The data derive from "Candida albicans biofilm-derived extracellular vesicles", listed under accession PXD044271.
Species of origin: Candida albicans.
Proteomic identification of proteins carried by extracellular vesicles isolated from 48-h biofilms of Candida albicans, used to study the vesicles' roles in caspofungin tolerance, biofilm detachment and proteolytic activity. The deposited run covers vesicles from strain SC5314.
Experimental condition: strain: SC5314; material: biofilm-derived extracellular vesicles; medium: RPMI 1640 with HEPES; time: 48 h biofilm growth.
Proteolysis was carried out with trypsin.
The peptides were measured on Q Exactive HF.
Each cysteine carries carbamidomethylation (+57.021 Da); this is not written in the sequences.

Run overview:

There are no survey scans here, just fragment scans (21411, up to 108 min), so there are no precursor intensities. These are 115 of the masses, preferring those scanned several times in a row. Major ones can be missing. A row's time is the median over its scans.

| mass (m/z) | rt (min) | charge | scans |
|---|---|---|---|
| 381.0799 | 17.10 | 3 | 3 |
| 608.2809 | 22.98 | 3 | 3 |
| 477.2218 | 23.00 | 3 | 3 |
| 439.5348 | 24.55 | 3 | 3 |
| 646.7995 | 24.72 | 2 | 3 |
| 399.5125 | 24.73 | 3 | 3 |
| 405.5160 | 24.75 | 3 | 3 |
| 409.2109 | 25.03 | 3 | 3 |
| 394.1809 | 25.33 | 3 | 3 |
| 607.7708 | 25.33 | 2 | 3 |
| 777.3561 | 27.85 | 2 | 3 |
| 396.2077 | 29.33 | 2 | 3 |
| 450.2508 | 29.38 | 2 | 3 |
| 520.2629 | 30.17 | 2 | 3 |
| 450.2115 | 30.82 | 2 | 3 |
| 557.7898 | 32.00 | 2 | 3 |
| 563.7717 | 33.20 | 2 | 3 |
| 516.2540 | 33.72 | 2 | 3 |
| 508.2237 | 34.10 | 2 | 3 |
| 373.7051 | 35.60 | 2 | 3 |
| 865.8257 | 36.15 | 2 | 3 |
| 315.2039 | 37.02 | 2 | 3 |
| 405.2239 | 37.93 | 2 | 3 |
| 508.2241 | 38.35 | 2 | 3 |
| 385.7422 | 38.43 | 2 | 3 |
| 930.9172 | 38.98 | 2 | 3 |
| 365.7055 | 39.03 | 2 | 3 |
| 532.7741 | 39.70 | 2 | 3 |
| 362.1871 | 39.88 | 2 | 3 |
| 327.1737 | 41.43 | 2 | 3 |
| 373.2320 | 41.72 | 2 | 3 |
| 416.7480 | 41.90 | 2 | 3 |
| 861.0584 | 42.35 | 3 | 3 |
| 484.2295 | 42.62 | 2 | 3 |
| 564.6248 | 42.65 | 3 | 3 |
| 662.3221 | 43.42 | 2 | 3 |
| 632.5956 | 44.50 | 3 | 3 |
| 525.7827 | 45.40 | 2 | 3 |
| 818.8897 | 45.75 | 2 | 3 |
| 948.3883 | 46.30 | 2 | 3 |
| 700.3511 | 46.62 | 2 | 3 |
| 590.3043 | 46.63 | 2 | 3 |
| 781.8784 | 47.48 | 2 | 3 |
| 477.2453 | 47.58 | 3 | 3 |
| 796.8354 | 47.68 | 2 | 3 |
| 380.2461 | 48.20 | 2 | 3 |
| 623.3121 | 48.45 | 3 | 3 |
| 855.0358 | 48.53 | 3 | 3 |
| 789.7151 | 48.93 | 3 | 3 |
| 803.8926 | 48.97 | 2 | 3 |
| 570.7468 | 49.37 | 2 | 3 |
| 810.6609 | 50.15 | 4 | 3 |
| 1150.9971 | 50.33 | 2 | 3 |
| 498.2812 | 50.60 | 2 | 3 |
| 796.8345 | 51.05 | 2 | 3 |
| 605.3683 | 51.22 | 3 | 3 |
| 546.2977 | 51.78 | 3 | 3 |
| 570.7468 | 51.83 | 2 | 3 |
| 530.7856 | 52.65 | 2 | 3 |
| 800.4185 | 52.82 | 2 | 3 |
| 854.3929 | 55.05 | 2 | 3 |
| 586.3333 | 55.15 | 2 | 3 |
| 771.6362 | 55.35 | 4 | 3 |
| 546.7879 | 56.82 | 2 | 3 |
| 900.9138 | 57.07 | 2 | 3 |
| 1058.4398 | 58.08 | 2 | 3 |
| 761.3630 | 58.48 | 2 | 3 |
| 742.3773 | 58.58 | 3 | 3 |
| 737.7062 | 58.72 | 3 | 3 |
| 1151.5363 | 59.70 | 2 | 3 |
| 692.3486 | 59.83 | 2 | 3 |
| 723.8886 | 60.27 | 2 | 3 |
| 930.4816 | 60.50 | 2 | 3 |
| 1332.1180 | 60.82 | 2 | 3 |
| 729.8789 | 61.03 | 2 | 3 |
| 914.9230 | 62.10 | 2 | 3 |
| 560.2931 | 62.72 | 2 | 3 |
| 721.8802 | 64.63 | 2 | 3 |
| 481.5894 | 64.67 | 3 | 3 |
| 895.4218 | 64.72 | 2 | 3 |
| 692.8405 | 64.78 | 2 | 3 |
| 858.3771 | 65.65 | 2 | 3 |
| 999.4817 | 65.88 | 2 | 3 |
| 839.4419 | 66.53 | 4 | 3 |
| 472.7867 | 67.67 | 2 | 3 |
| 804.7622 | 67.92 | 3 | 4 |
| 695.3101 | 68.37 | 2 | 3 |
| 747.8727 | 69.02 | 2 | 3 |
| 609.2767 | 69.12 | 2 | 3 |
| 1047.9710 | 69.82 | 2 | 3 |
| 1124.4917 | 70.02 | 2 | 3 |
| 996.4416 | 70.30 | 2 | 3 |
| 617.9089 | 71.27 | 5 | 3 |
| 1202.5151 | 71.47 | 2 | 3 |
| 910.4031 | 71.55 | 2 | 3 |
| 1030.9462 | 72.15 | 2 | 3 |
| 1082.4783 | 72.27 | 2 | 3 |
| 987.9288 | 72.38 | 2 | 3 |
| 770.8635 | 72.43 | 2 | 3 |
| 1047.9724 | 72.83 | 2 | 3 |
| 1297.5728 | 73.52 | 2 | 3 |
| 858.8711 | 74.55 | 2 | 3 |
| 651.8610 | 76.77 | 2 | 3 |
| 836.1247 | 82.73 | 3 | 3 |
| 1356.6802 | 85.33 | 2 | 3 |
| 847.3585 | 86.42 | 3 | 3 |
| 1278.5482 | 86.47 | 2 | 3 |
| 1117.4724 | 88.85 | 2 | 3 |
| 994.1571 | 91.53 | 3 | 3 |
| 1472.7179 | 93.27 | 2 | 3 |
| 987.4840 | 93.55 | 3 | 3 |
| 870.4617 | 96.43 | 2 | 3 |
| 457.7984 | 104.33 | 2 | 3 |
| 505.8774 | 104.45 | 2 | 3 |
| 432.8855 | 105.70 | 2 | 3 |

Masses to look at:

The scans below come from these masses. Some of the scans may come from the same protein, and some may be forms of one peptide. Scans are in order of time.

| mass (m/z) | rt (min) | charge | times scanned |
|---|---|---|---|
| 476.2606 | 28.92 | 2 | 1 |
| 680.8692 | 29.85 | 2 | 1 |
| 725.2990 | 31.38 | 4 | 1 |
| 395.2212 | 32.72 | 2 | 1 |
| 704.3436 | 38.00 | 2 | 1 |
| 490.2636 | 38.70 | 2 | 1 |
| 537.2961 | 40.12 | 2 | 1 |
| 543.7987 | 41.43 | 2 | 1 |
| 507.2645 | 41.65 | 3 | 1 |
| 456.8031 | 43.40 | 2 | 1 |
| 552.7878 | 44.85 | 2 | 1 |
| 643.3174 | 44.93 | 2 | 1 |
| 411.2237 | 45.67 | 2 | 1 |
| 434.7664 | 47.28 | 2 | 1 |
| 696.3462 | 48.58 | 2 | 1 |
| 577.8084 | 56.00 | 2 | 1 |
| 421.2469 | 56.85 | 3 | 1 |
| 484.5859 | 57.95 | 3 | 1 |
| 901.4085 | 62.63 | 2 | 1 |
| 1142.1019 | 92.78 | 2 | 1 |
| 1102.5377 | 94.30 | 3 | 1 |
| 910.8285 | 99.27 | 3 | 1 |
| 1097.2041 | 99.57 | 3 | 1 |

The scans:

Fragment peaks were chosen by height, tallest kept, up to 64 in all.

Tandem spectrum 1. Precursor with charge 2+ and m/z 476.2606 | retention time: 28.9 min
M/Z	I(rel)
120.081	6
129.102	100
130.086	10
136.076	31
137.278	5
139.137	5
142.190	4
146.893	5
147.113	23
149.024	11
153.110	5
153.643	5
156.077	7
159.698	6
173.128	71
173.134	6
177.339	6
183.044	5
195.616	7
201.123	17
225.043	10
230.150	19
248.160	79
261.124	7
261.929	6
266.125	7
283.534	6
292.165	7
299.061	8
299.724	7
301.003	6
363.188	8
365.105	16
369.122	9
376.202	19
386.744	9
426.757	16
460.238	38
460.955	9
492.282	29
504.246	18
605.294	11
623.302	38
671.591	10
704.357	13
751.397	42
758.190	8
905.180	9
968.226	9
Candidate: SLKYPDTK, confident, 99%
Protein: Glutamate decarboxylase (CAALFM_C300640WA, Q5A7S3)
Identified fragments:
129.102,y1-18
130.086,y1-17
136.076,immonium Y
147.113,y1
173.128,a2
201.123,b2
230.150,y2-18
248.160,y2
261.124,int YP
292.165,int KY
363.188,y3
376.202,y6(2+)
460.238,y4
492.282,b4
504.246,int KYPD
605.294,y5-18
623.302,y5
704.357,b6
751.397,y6

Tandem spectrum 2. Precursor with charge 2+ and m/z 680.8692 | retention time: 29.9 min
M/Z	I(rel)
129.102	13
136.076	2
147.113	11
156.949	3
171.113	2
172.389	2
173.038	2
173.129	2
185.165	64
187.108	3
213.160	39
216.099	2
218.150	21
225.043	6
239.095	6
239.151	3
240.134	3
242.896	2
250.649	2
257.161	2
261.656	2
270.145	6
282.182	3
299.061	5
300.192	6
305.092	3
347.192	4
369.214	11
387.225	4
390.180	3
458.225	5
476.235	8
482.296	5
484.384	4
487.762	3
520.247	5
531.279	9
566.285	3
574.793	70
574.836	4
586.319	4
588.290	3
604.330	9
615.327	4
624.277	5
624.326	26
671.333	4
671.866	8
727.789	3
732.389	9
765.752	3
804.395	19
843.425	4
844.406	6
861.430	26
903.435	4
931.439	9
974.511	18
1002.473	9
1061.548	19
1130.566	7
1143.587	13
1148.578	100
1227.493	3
Candidate: IVSSIEQKEEAK, confident, 99%
Protein: 14-3-3 protein homolog (BMH1, O42766)
Identified fragments:
129.102,y1-18
147.113,y1
185.165,a2
187.108,int VS
213.160,b2
218.150,y2
257.161,int QK
282.182,b3-18
300.192,b3
347.192,y3
369.214,b4-18
387.225,b4
458.225,y4-18
476.235,y4
482.296,b5-18
487.762,y8(2+)
531.279,y9(2+)
566.285,y10-17(2+)
574.793,y10(2+)
586.319,y5-18
604.330,y5
615.327,y11-18(2+)
624.326,y11(2+)
671.866,prec-18(2+)
732.389,y6
843.425,y7-18
844.406,y7-17
861.430,y7
974.511,y8
1061.548,y9
1130.566,y10-18
1143.587,b10
1148.578,y10

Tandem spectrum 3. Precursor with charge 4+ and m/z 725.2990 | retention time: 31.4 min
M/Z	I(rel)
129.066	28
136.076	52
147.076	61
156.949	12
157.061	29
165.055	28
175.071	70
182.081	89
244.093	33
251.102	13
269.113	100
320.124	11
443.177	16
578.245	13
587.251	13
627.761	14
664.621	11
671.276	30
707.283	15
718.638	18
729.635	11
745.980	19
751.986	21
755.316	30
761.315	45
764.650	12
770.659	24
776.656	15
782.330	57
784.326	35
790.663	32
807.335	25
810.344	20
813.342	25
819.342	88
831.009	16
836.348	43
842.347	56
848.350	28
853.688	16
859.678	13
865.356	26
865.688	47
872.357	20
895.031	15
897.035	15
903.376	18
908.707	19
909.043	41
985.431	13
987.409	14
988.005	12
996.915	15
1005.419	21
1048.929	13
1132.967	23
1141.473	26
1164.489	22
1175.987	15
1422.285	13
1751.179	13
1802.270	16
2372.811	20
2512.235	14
Candidate: no confident match

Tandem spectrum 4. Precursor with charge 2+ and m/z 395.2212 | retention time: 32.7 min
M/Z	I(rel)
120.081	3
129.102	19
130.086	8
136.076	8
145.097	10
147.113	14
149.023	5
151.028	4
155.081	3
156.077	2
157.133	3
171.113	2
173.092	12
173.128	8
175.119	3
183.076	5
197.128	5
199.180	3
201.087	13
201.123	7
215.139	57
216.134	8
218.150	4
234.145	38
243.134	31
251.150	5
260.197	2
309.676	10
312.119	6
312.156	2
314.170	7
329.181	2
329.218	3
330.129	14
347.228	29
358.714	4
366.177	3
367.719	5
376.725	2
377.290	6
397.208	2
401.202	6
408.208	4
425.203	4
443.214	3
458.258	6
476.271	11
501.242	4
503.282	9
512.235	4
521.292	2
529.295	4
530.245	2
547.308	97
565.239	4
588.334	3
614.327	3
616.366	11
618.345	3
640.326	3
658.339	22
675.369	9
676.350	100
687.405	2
Candidate: IEAELSK, confident, 99%
Protein: 14-3-3 protein homolog (BMH1, O42766)
Identified fragments:
129.102,y1-18
130.086,y1-17
147.113,y1
173.092,int EA-28
173.128,int LS-28
183.076,int EA-18
201.087,int EA
201.123,int LS
215.139,a2
216.134,y2-18
234.145,y2
243.134,b2
312.119,int EAE-18
314.170,b3
329.218,y3-18
330.129,int EAE
347.228,y3
401.202,int AELS
425.203,b4-18
443.214,b4
458.258,y4-18
476.271,y4
529.295,y5-18
547.308,y5
658.339,y6-18
676.350,y6

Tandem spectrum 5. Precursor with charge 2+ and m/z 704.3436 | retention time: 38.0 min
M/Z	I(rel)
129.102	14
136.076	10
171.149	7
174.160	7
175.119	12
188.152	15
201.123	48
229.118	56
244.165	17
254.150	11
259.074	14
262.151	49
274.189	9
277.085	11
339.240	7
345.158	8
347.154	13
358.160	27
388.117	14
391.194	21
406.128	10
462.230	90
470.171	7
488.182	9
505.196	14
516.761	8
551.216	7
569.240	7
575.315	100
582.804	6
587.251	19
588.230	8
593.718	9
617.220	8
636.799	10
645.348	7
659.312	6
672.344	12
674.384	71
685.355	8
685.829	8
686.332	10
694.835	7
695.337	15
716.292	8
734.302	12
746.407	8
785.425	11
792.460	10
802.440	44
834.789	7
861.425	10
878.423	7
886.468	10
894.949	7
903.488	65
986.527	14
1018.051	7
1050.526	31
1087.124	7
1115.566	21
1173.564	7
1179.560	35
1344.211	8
Candidate: VEEM(ox)TQVIAESR, confident, 99%
Protein: Large ribosomal subunit protein eL36 (RPL36, A0A1D8PH21)
Identified fragments:
175.119,y1
201.123,a2
229.118,b2
259.074,int EM(ox)-18
262.151,y2
277.085,int EM(ox)
358.160,b3
388.117,int EEM(ox)-18
391.194,y3
406.128,int EEM(ox)
462.230,y4
505.196,b4
516.761,y9-18(2+)
575.315,y5
588.230,b5-18
672.344,prec-64(2+)
674.384,y6
695.337,prec-18(2+)
716.292,b6-18
734.302,b6
802.440,y7
886.468,y8-17
903.488,y8
986.527,y9-64
1050.526,y9
1115.566,y10-64
1179.560,y10

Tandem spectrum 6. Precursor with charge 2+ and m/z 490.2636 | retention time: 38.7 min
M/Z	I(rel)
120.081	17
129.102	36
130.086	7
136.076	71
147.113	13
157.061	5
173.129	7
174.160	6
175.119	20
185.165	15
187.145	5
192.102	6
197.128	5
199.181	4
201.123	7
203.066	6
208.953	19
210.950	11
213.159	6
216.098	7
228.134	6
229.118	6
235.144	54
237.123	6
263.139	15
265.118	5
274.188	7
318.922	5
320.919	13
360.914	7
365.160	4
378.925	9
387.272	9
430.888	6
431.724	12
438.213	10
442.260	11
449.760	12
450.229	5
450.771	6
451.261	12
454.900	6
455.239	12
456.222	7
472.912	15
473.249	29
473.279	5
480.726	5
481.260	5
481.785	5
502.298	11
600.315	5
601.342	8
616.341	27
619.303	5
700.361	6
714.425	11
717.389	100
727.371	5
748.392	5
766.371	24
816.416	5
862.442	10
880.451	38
Candidate: VYTNDIVR, confident, 99%
Protein: Dolichyl-phosphate-mannose--protein mannosyltransferase 4 (PMT4, Q59X23)
Identified fragments:
136.076,immonium Y
175.119,y1
185.165,int IV-28
201.123,int DI-28
213.159,int IV
216.098,int TN
229.118,int DI
235.144,a2
237.123,int YT-28
263.139,b2
265.118,int YT
274.188,y2
387.272,y3
431.724,y7-18(2+)
481.260,prec-18(2+)
502.298,y4
616.341,y5
700.361,y6-17
717.389,y6
862.442,y7-18
880.451,y7

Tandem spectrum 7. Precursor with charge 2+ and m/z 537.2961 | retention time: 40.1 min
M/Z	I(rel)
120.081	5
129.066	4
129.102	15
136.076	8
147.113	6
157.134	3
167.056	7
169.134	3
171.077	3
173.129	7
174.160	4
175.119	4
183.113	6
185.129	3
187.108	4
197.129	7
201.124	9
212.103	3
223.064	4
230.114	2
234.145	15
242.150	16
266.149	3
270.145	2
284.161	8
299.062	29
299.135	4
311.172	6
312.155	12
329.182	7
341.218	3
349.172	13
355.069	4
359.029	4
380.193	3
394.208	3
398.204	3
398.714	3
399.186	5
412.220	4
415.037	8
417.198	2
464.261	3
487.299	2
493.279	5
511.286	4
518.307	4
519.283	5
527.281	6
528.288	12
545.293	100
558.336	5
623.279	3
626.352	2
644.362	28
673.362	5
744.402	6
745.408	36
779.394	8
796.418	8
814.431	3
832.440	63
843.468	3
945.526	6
Candidate: GALSTVPVDSK, confident, 99%
Protein: Secreted aspartic protease 10 (SAP10, Q5A651)
Identified fragments:
129.066,b2
129.102,y1-18
147.113,y1
157.134,int AL-28
169.134,int VP-28
173.129,int LS-28
183.113,int LS-18
185.129,int AL
197.129,int VP
201.124,int LS
234.145,y2
242.150,b3
311.172,b4-18
312.155,int PVD
329.182,b4
349.172,y3
399.186,int PVDS
412.220,b5-18
464.261,y9-18(2+)
511.286,b6-18
527.281,y5-18
528.288,prec-18(2+)
545.293,y5
626.352,b7
644.362,y6
745.408,y7
814.431,y8-18
832.440,y8
945.526,y9

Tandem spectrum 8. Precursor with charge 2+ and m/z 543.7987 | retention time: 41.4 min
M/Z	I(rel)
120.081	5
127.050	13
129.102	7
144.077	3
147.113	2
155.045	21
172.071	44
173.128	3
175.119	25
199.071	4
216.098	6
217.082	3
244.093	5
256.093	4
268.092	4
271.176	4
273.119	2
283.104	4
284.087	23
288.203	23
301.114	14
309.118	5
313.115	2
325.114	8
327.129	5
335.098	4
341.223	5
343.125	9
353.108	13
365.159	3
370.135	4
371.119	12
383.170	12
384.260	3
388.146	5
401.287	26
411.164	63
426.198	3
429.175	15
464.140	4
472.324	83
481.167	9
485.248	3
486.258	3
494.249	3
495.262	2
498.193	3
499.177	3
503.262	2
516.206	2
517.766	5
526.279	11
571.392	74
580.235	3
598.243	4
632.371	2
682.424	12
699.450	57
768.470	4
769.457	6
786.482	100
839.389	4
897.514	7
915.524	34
Candidate: GNESQVALIR, confident, 99%
Protein: 14-3-3 protein homolog (BMH1, O42766)
Identified fragments:
144.077,a2
155.045,b2-17
172.071,b2
175.119,y1
199.071,int ES-18
216.098,int SQ
217.082,int ES
244.093,int NE
271.176,y2-17
273.119,a3
283.104,b3-18
284.087,b3-17
288.203,y2
301.114,b3
370.135,b4-18
371.119,b4-17
384.260,y3-17
388.146,b4
401.287,y3
472.324,y4
498.193,b5-18
499.177,b5-17
516.206,b5
571.392,y5
598.243,b6-17
682.424,y6-17
699.450,y6
768.470,y7-18
769.457,y7-17
786.482,y7
897.514,y8-18
915.524,y8

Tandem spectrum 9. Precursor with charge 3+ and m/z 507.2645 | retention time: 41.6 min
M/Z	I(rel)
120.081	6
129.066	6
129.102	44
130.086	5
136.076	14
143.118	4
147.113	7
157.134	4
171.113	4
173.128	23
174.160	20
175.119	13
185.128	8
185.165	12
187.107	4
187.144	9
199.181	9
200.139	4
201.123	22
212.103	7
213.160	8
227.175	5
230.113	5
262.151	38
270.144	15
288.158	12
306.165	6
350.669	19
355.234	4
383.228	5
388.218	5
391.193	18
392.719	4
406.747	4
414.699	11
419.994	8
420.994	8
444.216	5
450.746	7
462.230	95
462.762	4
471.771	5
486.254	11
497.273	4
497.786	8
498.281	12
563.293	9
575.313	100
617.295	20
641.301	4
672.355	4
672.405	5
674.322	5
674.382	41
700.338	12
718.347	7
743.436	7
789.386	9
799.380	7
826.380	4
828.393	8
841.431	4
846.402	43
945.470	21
Against scan 5, this peptide measures about 112.10 Da heavier. Recurring here: that scan's y1, y2, y3, y4, y5 and y6. Shifted by that mass: scan 5's b4 to 617.295 (b5 here), b6 to 846.402 (b7 here).
Candidate: KVEEMTQVIAESR, confident, 99%
Protein: Large ribosomal subunit protein eL36 (RPL36, A0A1D8PH21)
Identified fragments:
157.134,int IA-28
175.119,y1
185.128,int IA
185.165,int VI-28
212.103,int TQ-18
213.160,int VI
230.113,int TQ
262.151,y2
288.158,y5(2+)
350.669,b6-18(2+)
391.193,y3
392.719,y7-18(2+)
414.699,b7-18(2+)
444.216,y4-18
462.230,y4
486.254,b4
575.313,y5
617.295,b5
674.382,y6
700.338,b6-18
718.347,b6
828.393,b7-18
846.402,b7
945.470,b8

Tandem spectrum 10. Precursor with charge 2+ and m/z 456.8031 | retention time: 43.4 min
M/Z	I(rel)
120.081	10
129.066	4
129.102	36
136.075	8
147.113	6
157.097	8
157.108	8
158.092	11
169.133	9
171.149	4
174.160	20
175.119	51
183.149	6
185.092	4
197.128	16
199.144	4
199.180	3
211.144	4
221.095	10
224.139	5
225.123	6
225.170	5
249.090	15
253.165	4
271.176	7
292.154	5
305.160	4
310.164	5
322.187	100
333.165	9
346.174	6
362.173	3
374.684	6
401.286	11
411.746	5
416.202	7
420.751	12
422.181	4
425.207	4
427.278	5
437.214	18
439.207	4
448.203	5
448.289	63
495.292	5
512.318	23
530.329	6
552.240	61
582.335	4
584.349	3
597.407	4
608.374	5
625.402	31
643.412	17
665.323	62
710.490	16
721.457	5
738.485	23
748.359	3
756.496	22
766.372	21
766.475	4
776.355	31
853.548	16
Candidate: RLIELIR, confident, 98%
Protein: Large ribosomal subunit protein eL36 (RPL36, A0A1D8PH21)
Identified fragments:
157.108,y1-18
158.092,y1-17
175.119,y1
253.165,b2-17
271.176,y2-17
401.286,y3
448.289,prec-17(2+)
495.292,b4-17
512.318,b4
530.329,y4
597.407,a5
608.374,b5-17
625.402,b5
643.412,y5
710.490,a6
721.457,b6-17
738.485,b6
756.496,y6

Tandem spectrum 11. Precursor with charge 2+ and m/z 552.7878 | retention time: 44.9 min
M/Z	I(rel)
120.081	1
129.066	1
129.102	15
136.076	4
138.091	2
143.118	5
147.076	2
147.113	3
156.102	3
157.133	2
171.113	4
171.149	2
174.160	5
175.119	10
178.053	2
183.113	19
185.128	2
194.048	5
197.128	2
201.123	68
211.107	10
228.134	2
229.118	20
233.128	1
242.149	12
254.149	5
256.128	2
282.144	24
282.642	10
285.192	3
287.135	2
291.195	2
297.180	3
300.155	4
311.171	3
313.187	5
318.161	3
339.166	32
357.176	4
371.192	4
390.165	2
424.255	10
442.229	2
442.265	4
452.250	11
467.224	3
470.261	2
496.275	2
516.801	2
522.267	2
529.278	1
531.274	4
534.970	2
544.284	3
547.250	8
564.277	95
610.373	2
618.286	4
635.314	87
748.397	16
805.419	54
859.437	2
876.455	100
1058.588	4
Candidate: EVAGLAPYER, confident, 99%
Protein: Large ribosomal subunit protein eL36 (RPL36, A0A1D8PH21)
Identified fragments:
129.066,int AG
136.076,immonium Y
143.118,int VA-28
157.133,int LA-28
171.113,int VA
175.119,y1
185.128,int LA
201.123,a2
211.107,b2-18
228.134,int VAG
229.118,b2
242.149,int AGL
282.144,b3-18
287.135,y2-17
300.155,b3
313.187,int AGLA
318.161,y5(2+)
339.166,b4-18
357.176,b4
390.165,int PYE
442.265,a5
452.250,b5-18
467.224,y3
470.261,b5
547.250,y4-17
564.277,y4
618.286,y5-17
635.314,y5
748.397,y6
805.419,y7
859.437,y8-17
876.455,y8

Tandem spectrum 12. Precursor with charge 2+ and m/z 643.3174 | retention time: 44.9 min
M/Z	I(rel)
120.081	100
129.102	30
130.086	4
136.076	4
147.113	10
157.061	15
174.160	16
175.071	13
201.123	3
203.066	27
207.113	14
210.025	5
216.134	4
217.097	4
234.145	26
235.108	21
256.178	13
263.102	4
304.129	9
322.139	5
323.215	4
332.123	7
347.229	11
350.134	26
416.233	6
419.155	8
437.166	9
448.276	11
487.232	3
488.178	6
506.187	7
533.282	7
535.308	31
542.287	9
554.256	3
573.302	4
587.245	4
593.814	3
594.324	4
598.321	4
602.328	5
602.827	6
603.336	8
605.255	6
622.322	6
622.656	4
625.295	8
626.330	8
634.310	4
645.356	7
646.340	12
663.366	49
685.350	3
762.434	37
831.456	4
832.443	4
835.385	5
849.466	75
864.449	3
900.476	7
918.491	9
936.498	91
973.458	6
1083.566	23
Candidate: SDFSSVQSTISK, confident, 99%
Protein: PRA1 family protein (CAALFM_C106480CA, A0A1D8PDT9)
Identified fragments:
120.081,immonium F
129.102,y1-18
130.086,y1-17
147.113,y1
175.071,a2
201.123,int IS
203.066,b2
207.113,int FS-28
216.134,y2-18
217.097,int FS-18
234.145,y2
235.108,int FS
263.102,int DF
322.139,a3
332.123,b3-18
347.229,y3
350.134,b3
416.233,y8-18(2+)
419.155,b4-18
437.166,b4
448.276,y4
506.187,b5-18
533.282,y10-18(2+)
535.308,y5
542.287,y10(2+)
605.255,b6-18
634.310,prec-18(2+)
645.356,y6-18
646.340,y6-17
663.366,y6
762.434,y7
831.456,y8-18
832.443,y8-17
849.466,y8
918.491,y9-18
936.498,y9
1083.566,y10

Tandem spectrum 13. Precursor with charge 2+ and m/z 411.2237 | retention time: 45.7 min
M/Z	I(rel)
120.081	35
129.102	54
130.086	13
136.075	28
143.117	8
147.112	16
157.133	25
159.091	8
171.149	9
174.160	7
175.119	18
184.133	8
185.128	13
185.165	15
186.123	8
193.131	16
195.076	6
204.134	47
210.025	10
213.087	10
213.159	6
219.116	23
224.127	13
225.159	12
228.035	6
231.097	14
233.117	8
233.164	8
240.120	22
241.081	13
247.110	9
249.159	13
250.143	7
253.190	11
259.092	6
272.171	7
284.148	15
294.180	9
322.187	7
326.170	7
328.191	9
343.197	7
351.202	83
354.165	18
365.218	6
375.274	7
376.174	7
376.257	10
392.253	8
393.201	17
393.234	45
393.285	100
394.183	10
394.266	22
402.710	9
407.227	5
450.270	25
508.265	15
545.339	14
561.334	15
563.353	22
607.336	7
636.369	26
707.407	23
Candidate: EELVFGK, fairly confident, 90%
Protein: Branched-chain-amino-acid aminotransferase (BAT22, A0A1D8PKB9)
Identified fragments:
120.081,immonium F
129.102,y1-18
130.086,y1-17
147.112,y1
186.123,y2-18
204.134,y2
231.097,a2
241.081,b2-18
259.092,b2
351.202,y3
354.165,b3-18
402.710,prec-17(2+)
450.270,y4
563.353,y5

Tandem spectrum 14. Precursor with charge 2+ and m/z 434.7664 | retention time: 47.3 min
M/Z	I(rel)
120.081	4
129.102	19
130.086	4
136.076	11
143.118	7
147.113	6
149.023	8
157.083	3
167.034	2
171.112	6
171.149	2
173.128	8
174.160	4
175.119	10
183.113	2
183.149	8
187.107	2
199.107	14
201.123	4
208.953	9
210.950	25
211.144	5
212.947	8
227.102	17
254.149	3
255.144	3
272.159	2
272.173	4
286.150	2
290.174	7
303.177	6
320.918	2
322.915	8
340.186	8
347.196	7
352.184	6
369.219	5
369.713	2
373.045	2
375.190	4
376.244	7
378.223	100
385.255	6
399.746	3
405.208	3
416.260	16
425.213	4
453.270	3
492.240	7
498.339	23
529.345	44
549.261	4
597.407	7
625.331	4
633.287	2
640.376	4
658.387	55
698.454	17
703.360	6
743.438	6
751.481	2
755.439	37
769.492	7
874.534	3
Candidate: LPELIQR, confident, 99%
Protein: Mannose-6-phosphate isomerase (PMI1, P34948)
Identified fragments:
175.119,y1
183.149,a2
199.107,int PE-28
211.144,b2
227.102,int PE
286.150,y2-17
303.177,y2
340.186,b3
369.219,y6-18(2+)
369.713,y6-17(2+)
378.223,y6(2+)
416.260,y3
453.270,b4
529.345,y4
640.376,y5-18
658.387,y5
755.439,y6

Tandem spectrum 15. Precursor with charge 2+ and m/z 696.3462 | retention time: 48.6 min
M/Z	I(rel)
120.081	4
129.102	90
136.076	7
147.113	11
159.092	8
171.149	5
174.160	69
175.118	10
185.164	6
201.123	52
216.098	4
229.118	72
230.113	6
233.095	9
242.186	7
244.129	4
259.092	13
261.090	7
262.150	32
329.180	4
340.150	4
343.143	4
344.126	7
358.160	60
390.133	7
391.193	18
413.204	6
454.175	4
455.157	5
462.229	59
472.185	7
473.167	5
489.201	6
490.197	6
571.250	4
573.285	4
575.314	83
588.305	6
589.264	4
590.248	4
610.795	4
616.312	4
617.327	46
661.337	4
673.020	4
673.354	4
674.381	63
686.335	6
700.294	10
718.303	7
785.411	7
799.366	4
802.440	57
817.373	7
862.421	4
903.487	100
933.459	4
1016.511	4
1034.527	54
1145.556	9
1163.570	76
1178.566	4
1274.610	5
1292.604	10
Compared with scan 5, the neutral mass is about 15.99 Da lighter. Recurring here: scan 5's y1, y2, y3, y4, y5, y6, y7 and y8. Shifted by that mass: scan 5's b4 to 489.201, b6 to 718.303, y9 to 1034.527, y10 to 1163.570.
Candidate: VEEMTQVIAESR, confident, 99%
Protein: Large ribosomal subunit protein eL36 (RPL36, A0A1D8PH21)
Identified fragments:
175.118,y1
201.123,a2
229.118,b2
230.113,int TQ
233.095,int MT
259.092,int EE
261.090,int EM
262.150,y2
329.180,y6-17(2+)
340.150,b3-18
358.160,b3
390.133,int EEM
391.193,y3
462.229,y4
489.201,b4
490.197,int EMTQ
573.285,y10-18(2+)
575.314,y5
590.248,b5
674.381,y6
700.294,b6-18
718.303,b6
785.411,y7-17
799.366,b7-18
802.440,y7
817.373,b7
903.487,y8
1016.511,y9-18
1034.527,y9
1145.556,y10-18
1163.570,y10
1274.610,y11-18
1292.604,y11

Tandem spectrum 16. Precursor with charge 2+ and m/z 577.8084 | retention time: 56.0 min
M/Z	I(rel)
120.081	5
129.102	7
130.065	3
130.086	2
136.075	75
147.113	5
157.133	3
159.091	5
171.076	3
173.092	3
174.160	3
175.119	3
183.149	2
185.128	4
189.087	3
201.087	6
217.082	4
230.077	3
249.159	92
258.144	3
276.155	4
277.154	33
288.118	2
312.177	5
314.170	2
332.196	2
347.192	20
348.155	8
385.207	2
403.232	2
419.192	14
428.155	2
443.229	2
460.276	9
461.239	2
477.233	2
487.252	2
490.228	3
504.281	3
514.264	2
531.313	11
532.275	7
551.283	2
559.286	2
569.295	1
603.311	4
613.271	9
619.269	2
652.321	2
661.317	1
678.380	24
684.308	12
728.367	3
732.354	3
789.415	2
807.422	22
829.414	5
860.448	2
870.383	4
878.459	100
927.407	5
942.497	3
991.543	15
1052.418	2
Candidate: YLAEFAIAEK, confident, 99%
Protein: 14-3-3 protein homolog (BMH1, O42766)
Identified fragments:
120.081,immonium F
129.102,y1-18
130.086,y1-17
136.075,immonium Y
147.113,y1
157.133,int LA-28
173.092,int AE-28
185.128,int LA
201.087,int AE
249.159,a2
258.144,y2-18
276.155,y2
277.154,b2
314.170,int LAE
332.196,int FAI
347.192,y3
348.155,int AEF
385.207,int AIAE
403.232,int FAIA
419.192,int AEFA
460.276,y4
461.239,int LAEF
477.233,b4
531.313,y5
569.295,prec-17(2+)
678.380,y6
789.415,y7-18
807.422,y7
860.448,y8-18
878.459,y8
991.543,y9

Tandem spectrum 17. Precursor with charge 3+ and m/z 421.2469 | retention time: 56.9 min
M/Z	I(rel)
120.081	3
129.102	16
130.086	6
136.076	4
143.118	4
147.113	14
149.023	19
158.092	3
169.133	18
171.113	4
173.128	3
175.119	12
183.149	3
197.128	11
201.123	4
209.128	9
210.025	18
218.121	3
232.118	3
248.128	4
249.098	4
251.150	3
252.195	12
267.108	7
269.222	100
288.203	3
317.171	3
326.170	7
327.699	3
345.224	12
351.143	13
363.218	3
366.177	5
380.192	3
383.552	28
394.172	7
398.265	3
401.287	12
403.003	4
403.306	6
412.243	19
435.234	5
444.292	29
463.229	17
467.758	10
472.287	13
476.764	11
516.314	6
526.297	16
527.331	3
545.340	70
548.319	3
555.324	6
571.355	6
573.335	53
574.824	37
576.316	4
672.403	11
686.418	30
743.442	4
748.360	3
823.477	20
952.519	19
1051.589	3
Candidate: IPVEHLGDLLR, confident, 99%
Protein: Mlc1p (MLC1, A0A1D8PSE1)
Identified fragments:
158.092,y1-17
175.119,y1
183.149,a2
288.203,y2
326.170,int PVE
366.177,int VEH
380.192,int EHL
383.552,y10(3+)
401.287,y3
412.243,y7(2+)
463.229,int PVEH
467.758,y8-18(2+)
476.764,y8(2+)
516.314,y4
526.297,y9(2+)
548.319,a5
555.324,y5-18
573.335,y5
574.824,y10(2+)
576.316,b5
686.418,y6
823.477,y7
952.519,y8
1051.589,y9

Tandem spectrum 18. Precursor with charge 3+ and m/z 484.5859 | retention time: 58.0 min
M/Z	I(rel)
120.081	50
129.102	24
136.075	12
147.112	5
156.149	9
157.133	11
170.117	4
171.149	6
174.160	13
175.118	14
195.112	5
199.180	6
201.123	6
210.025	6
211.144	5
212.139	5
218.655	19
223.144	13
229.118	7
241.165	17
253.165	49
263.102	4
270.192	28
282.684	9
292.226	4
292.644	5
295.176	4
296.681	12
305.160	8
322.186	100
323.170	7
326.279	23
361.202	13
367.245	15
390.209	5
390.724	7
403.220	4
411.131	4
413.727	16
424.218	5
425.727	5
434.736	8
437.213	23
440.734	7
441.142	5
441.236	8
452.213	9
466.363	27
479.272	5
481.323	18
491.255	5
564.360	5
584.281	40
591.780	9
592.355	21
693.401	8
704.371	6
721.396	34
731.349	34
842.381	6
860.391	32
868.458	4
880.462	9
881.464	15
Candidate: LRPPQEFFDFR, confident, 99%
Protein: PRA1 family protein (CAALFM_C106480CA, A0A1D8PDT9)
Identified fragments:
120.081,immonium F
175.118,y1
195.112,int PP
253.165,b2-17
263.102,int FD
270.192,b2
292.644,y4(2+)
296.681,b5(2+)
305.160,y2-17
322.186,y2
323.170,int PPQ
361.202,b6(2+)
367.245,b3
425.727,b7-18(2+)
434.736,b7(2+)
437.213,y3
452.213,int PPQE
479.272,int RPPQ
564.360,a5
584.281,y4
591.780,y9(2+)
592.355,b5
693.401,a6
704.371,b6-17
721.396,b6
731.349,y5
842.381,y6-18
860.391,y6
868.458,b7

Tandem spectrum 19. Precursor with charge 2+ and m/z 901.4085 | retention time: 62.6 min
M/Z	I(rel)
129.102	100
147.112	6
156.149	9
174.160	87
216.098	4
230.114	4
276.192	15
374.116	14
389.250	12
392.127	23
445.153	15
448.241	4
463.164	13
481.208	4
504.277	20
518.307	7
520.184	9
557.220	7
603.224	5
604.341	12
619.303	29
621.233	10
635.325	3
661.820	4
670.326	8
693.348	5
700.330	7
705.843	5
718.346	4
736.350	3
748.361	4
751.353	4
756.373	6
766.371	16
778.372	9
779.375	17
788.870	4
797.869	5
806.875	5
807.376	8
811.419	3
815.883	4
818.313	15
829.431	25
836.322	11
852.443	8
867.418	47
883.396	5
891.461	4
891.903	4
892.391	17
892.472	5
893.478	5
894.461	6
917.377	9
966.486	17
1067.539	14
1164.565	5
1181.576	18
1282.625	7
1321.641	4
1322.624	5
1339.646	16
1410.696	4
Candidate: not identified

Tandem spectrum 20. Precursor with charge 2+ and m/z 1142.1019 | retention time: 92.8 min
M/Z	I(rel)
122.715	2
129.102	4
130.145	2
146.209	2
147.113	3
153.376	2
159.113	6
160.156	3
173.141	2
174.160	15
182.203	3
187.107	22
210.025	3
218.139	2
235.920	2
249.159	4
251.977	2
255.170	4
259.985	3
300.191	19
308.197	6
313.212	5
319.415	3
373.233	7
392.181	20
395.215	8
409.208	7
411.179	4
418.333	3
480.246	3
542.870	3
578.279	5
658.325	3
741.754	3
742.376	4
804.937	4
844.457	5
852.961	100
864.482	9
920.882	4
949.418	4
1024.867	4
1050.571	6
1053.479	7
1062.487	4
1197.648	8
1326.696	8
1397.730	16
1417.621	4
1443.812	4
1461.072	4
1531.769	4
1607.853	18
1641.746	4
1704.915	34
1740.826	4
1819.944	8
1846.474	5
Candidate: SVLYDPPIAEFSVLQTIFDK at M+1, confident, 99%
Protein: Mannose-6-phosphate isomerase (PMI1, P34948)
Identified fragments:
129.102,y1-18
147.113,y1
159.113,a2
187.107,b2
300.191,b3
308.197,int PPI
392.181,y3-17
409.208,y3
578.279,b5
844.457,y15-17(2+)
852.961,y15(2+)
864.482,y7
1050.571,y9
1197.648,y10
1326.696,y11
1397.730,y12
1607.853,y14
1704.915,y15
1819.944,y16

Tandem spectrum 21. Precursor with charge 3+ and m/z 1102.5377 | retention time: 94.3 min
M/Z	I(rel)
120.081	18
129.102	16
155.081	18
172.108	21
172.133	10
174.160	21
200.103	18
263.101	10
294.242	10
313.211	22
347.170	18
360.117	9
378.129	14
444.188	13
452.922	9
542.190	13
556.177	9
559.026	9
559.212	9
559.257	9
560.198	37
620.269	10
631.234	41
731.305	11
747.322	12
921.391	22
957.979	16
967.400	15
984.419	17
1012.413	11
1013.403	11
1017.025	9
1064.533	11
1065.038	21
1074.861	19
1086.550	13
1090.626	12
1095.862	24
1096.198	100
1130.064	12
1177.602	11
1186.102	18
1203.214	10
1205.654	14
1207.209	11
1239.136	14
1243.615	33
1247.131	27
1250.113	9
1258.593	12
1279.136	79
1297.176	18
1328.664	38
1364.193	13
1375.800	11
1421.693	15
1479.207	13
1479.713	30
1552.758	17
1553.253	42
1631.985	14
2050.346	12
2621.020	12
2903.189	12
Candidate: QAFDDAVADLETLSEDSYKDSTLIM(ox)QLLR at M+2, fairly confident, 90%
Protein: 14-3-3 protein homolog (BMH1, O42766)
Identified fragments:
120.081,immonium F
172.108,a2
200.103,b2
263.101,int FD
347.170,b3
378.129,int FDD
444.188,b4-18
559.212,b5-18
560.198,b5-17
631.234,b6-17
747.322,b7
957.979,y16(2+)
1065.038,y18(2+)
1090.626,y9
1095.862,prec-18(3+)
1096.198,prec-17(3+)
1177.602,y20-17(2+)
1186.102,y20(2+)
1205.654,y10
1243.615,y21(2+)
1247.131,y22-64(2+)
1279.136,y22(2+)
1328.664,y23(2+)
1364.193,y24(2+)
1421.693,y25(2+)
1479.207,y26(2+)
1479.713,y26(2+)+i
1552.758,y27(2+)
1553.253,y27(2+)+i

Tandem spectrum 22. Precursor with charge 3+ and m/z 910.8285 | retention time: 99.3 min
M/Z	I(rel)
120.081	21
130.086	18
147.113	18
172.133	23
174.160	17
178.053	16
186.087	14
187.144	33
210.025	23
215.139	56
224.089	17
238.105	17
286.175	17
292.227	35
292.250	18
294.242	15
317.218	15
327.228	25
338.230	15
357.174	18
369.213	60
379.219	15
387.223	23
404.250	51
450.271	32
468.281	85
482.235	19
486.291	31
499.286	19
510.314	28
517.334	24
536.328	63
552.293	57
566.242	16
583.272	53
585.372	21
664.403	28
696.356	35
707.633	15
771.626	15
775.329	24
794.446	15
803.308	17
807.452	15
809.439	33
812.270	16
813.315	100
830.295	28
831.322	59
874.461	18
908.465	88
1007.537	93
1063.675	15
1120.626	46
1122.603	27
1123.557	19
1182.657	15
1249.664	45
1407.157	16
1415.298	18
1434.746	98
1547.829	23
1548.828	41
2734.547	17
Candidate: TLATVPELNEIIGQELVDEFISGIK at M+2, confident, 98%
Protein: Mannose-6-phosphate isomerase (PMI1, P34948)
Identified fragments:
120.081,immonium F
130.086,y1-17
147.113,y1
186.087,int GQ
187.144,a2
215.139,b2
286.175,b3
317.218,y3
357.174,int ELN
369.213,b4-18
387.223,b4
404.250,y4
468.281,b5-18
486.291,b5
517.334,y5
583.272,int PELNE
664.403,y6
696.356,int PELNEI
807.452,b8-18
908.465,y8
1007.537,y9
1120.626,y10
1249.664,y11
1434.746,y13
1547.829,y14
1548.828,y14+i

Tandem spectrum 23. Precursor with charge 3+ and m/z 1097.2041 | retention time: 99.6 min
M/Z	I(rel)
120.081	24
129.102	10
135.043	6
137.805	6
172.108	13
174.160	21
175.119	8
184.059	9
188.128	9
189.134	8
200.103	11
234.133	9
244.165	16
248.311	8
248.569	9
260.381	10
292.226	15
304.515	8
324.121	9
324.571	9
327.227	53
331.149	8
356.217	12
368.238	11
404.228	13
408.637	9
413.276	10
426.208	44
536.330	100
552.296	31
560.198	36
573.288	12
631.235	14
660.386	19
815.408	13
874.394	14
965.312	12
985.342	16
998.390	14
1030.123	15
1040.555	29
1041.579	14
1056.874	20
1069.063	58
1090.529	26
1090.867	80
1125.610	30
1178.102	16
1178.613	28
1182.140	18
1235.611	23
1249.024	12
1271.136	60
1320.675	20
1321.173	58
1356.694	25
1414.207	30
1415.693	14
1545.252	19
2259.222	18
Candidate: QAFDDAVADLETLSEDSYKDSTLIMQLLR at M+2, fairly confident, 85%
Protein: 14-3-3 protein homolog (BMH1, O42766)
Identified fragments:
120.081,immonium F
172.108,a2
175.119,y1
200.103,b2
560.198,b5-17
631.235,b6-17
660.386,y5
1090.529,prec-18(3+)
1090.867,prec-17(3+)
1178.102,y20(2+)
1178.613,y20(2+)+i
1235.611,y21(2+)
1271.136,y22(2+)
1320.675,y23(2+)
1321.173,y23(2+)+i

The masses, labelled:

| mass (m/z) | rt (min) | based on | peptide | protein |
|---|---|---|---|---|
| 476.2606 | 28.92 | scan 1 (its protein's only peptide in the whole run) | SLKYPDTK | Glutamate decarboxylase (Q5A7S3) (rests on one peptide) |
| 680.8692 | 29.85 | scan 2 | IVSSIEQKEEAK | BMH1 |
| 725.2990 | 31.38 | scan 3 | unknown | - |
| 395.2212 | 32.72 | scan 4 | IEAELSK | BMH1 |
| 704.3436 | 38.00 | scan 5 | VEEM(ox)TQVIAESR | RPL36 |
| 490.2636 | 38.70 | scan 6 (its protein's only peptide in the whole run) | VYTNDIVR | PMT4 (rests on one peptide) |
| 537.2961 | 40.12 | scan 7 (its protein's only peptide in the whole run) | GALSTVPVDSK | SAP10 (rests on one peptide) |
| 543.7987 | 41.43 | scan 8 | GNESQVALIR | BMH1 |
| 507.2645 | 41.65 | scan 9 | KVEEMTQVIAESR | RPL36 |
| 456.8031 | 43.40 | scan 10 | RLIELIR | RPL36 |
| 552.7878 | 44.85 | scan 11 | EVAGLAPYER | RPL36 |
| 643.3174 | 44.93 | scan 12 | SDFSSVQSTISK | PRA1 family protein (A0A1D8PDT9) |
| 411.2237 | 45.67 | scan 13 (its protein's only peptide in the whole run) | EELVFGK | BAT22 (rests on one peptide) |
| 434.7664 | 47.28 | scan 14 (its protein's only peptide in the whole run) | LPELIQR | PMI1 (rests on one peptide) |
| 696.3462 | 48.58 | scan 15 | VEEMTQVIAESR | RPL36 |
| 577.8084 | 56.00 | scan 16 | YLAEFAIAEK | BMH1 |
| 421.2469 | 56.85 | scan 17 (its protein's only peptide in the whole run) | IPVEHLGDLLR | MLC1 (rests on one peptide) |
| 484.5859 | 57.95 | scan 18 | LRPPQEFFDFR | PRA1 family protein (A0A1D8PDT9) |
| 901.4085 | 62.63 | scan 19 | unknown | - |
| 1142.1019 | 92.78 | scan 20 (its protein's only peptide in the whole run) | SVLYDPPIAEFSVLQTIFDK at M+1 | PMI1 (rests on one peptide) |
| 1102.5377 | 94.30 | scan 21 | QAFDDAVADLETLSEDSYKDSTLIM(ox)QLLR at M+2 | BMH1 |
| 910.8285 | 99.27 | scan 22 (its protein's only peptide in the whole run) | TLATVPELNEIIGQELVDEFISGIK at M+2 | PMI1 (rests on one peptide) |
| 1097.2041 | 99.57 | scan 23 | QAFDDAVADLETLSEDSYKDSTLIMQLLR at M+2 | BMH1 |

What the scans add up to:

- Scans 2, 4, 8, 16, 21 and 23: 5 peptides of 14-3-3 protein homolog (BMH1, O42766). These scans cover residues 63-84, 90-96, 132-141 and 198-226 of its 264 residues.
- Scans 5, 9, 10, 11 and 15: 4 peptides of Large ribosomal subunit protein eL36 (RPL36, A0A1D8PH21). These scans cover residues 45-61 and 85-97 of its 99 residues.
- Scans 12 and 18: 2 peptides of PRA1 family protein (CAALFM_C106480CA, A0A1D8PDT9). These scans cover residues 24-46 of its 175 residues.
- Scans 14, 20 and 22: 3 peptides of Mannose-6-phosphate isomerase (PMI1, P34948). These scans cover residues 161-185, 242-248 and 348-367 of its 441 residues.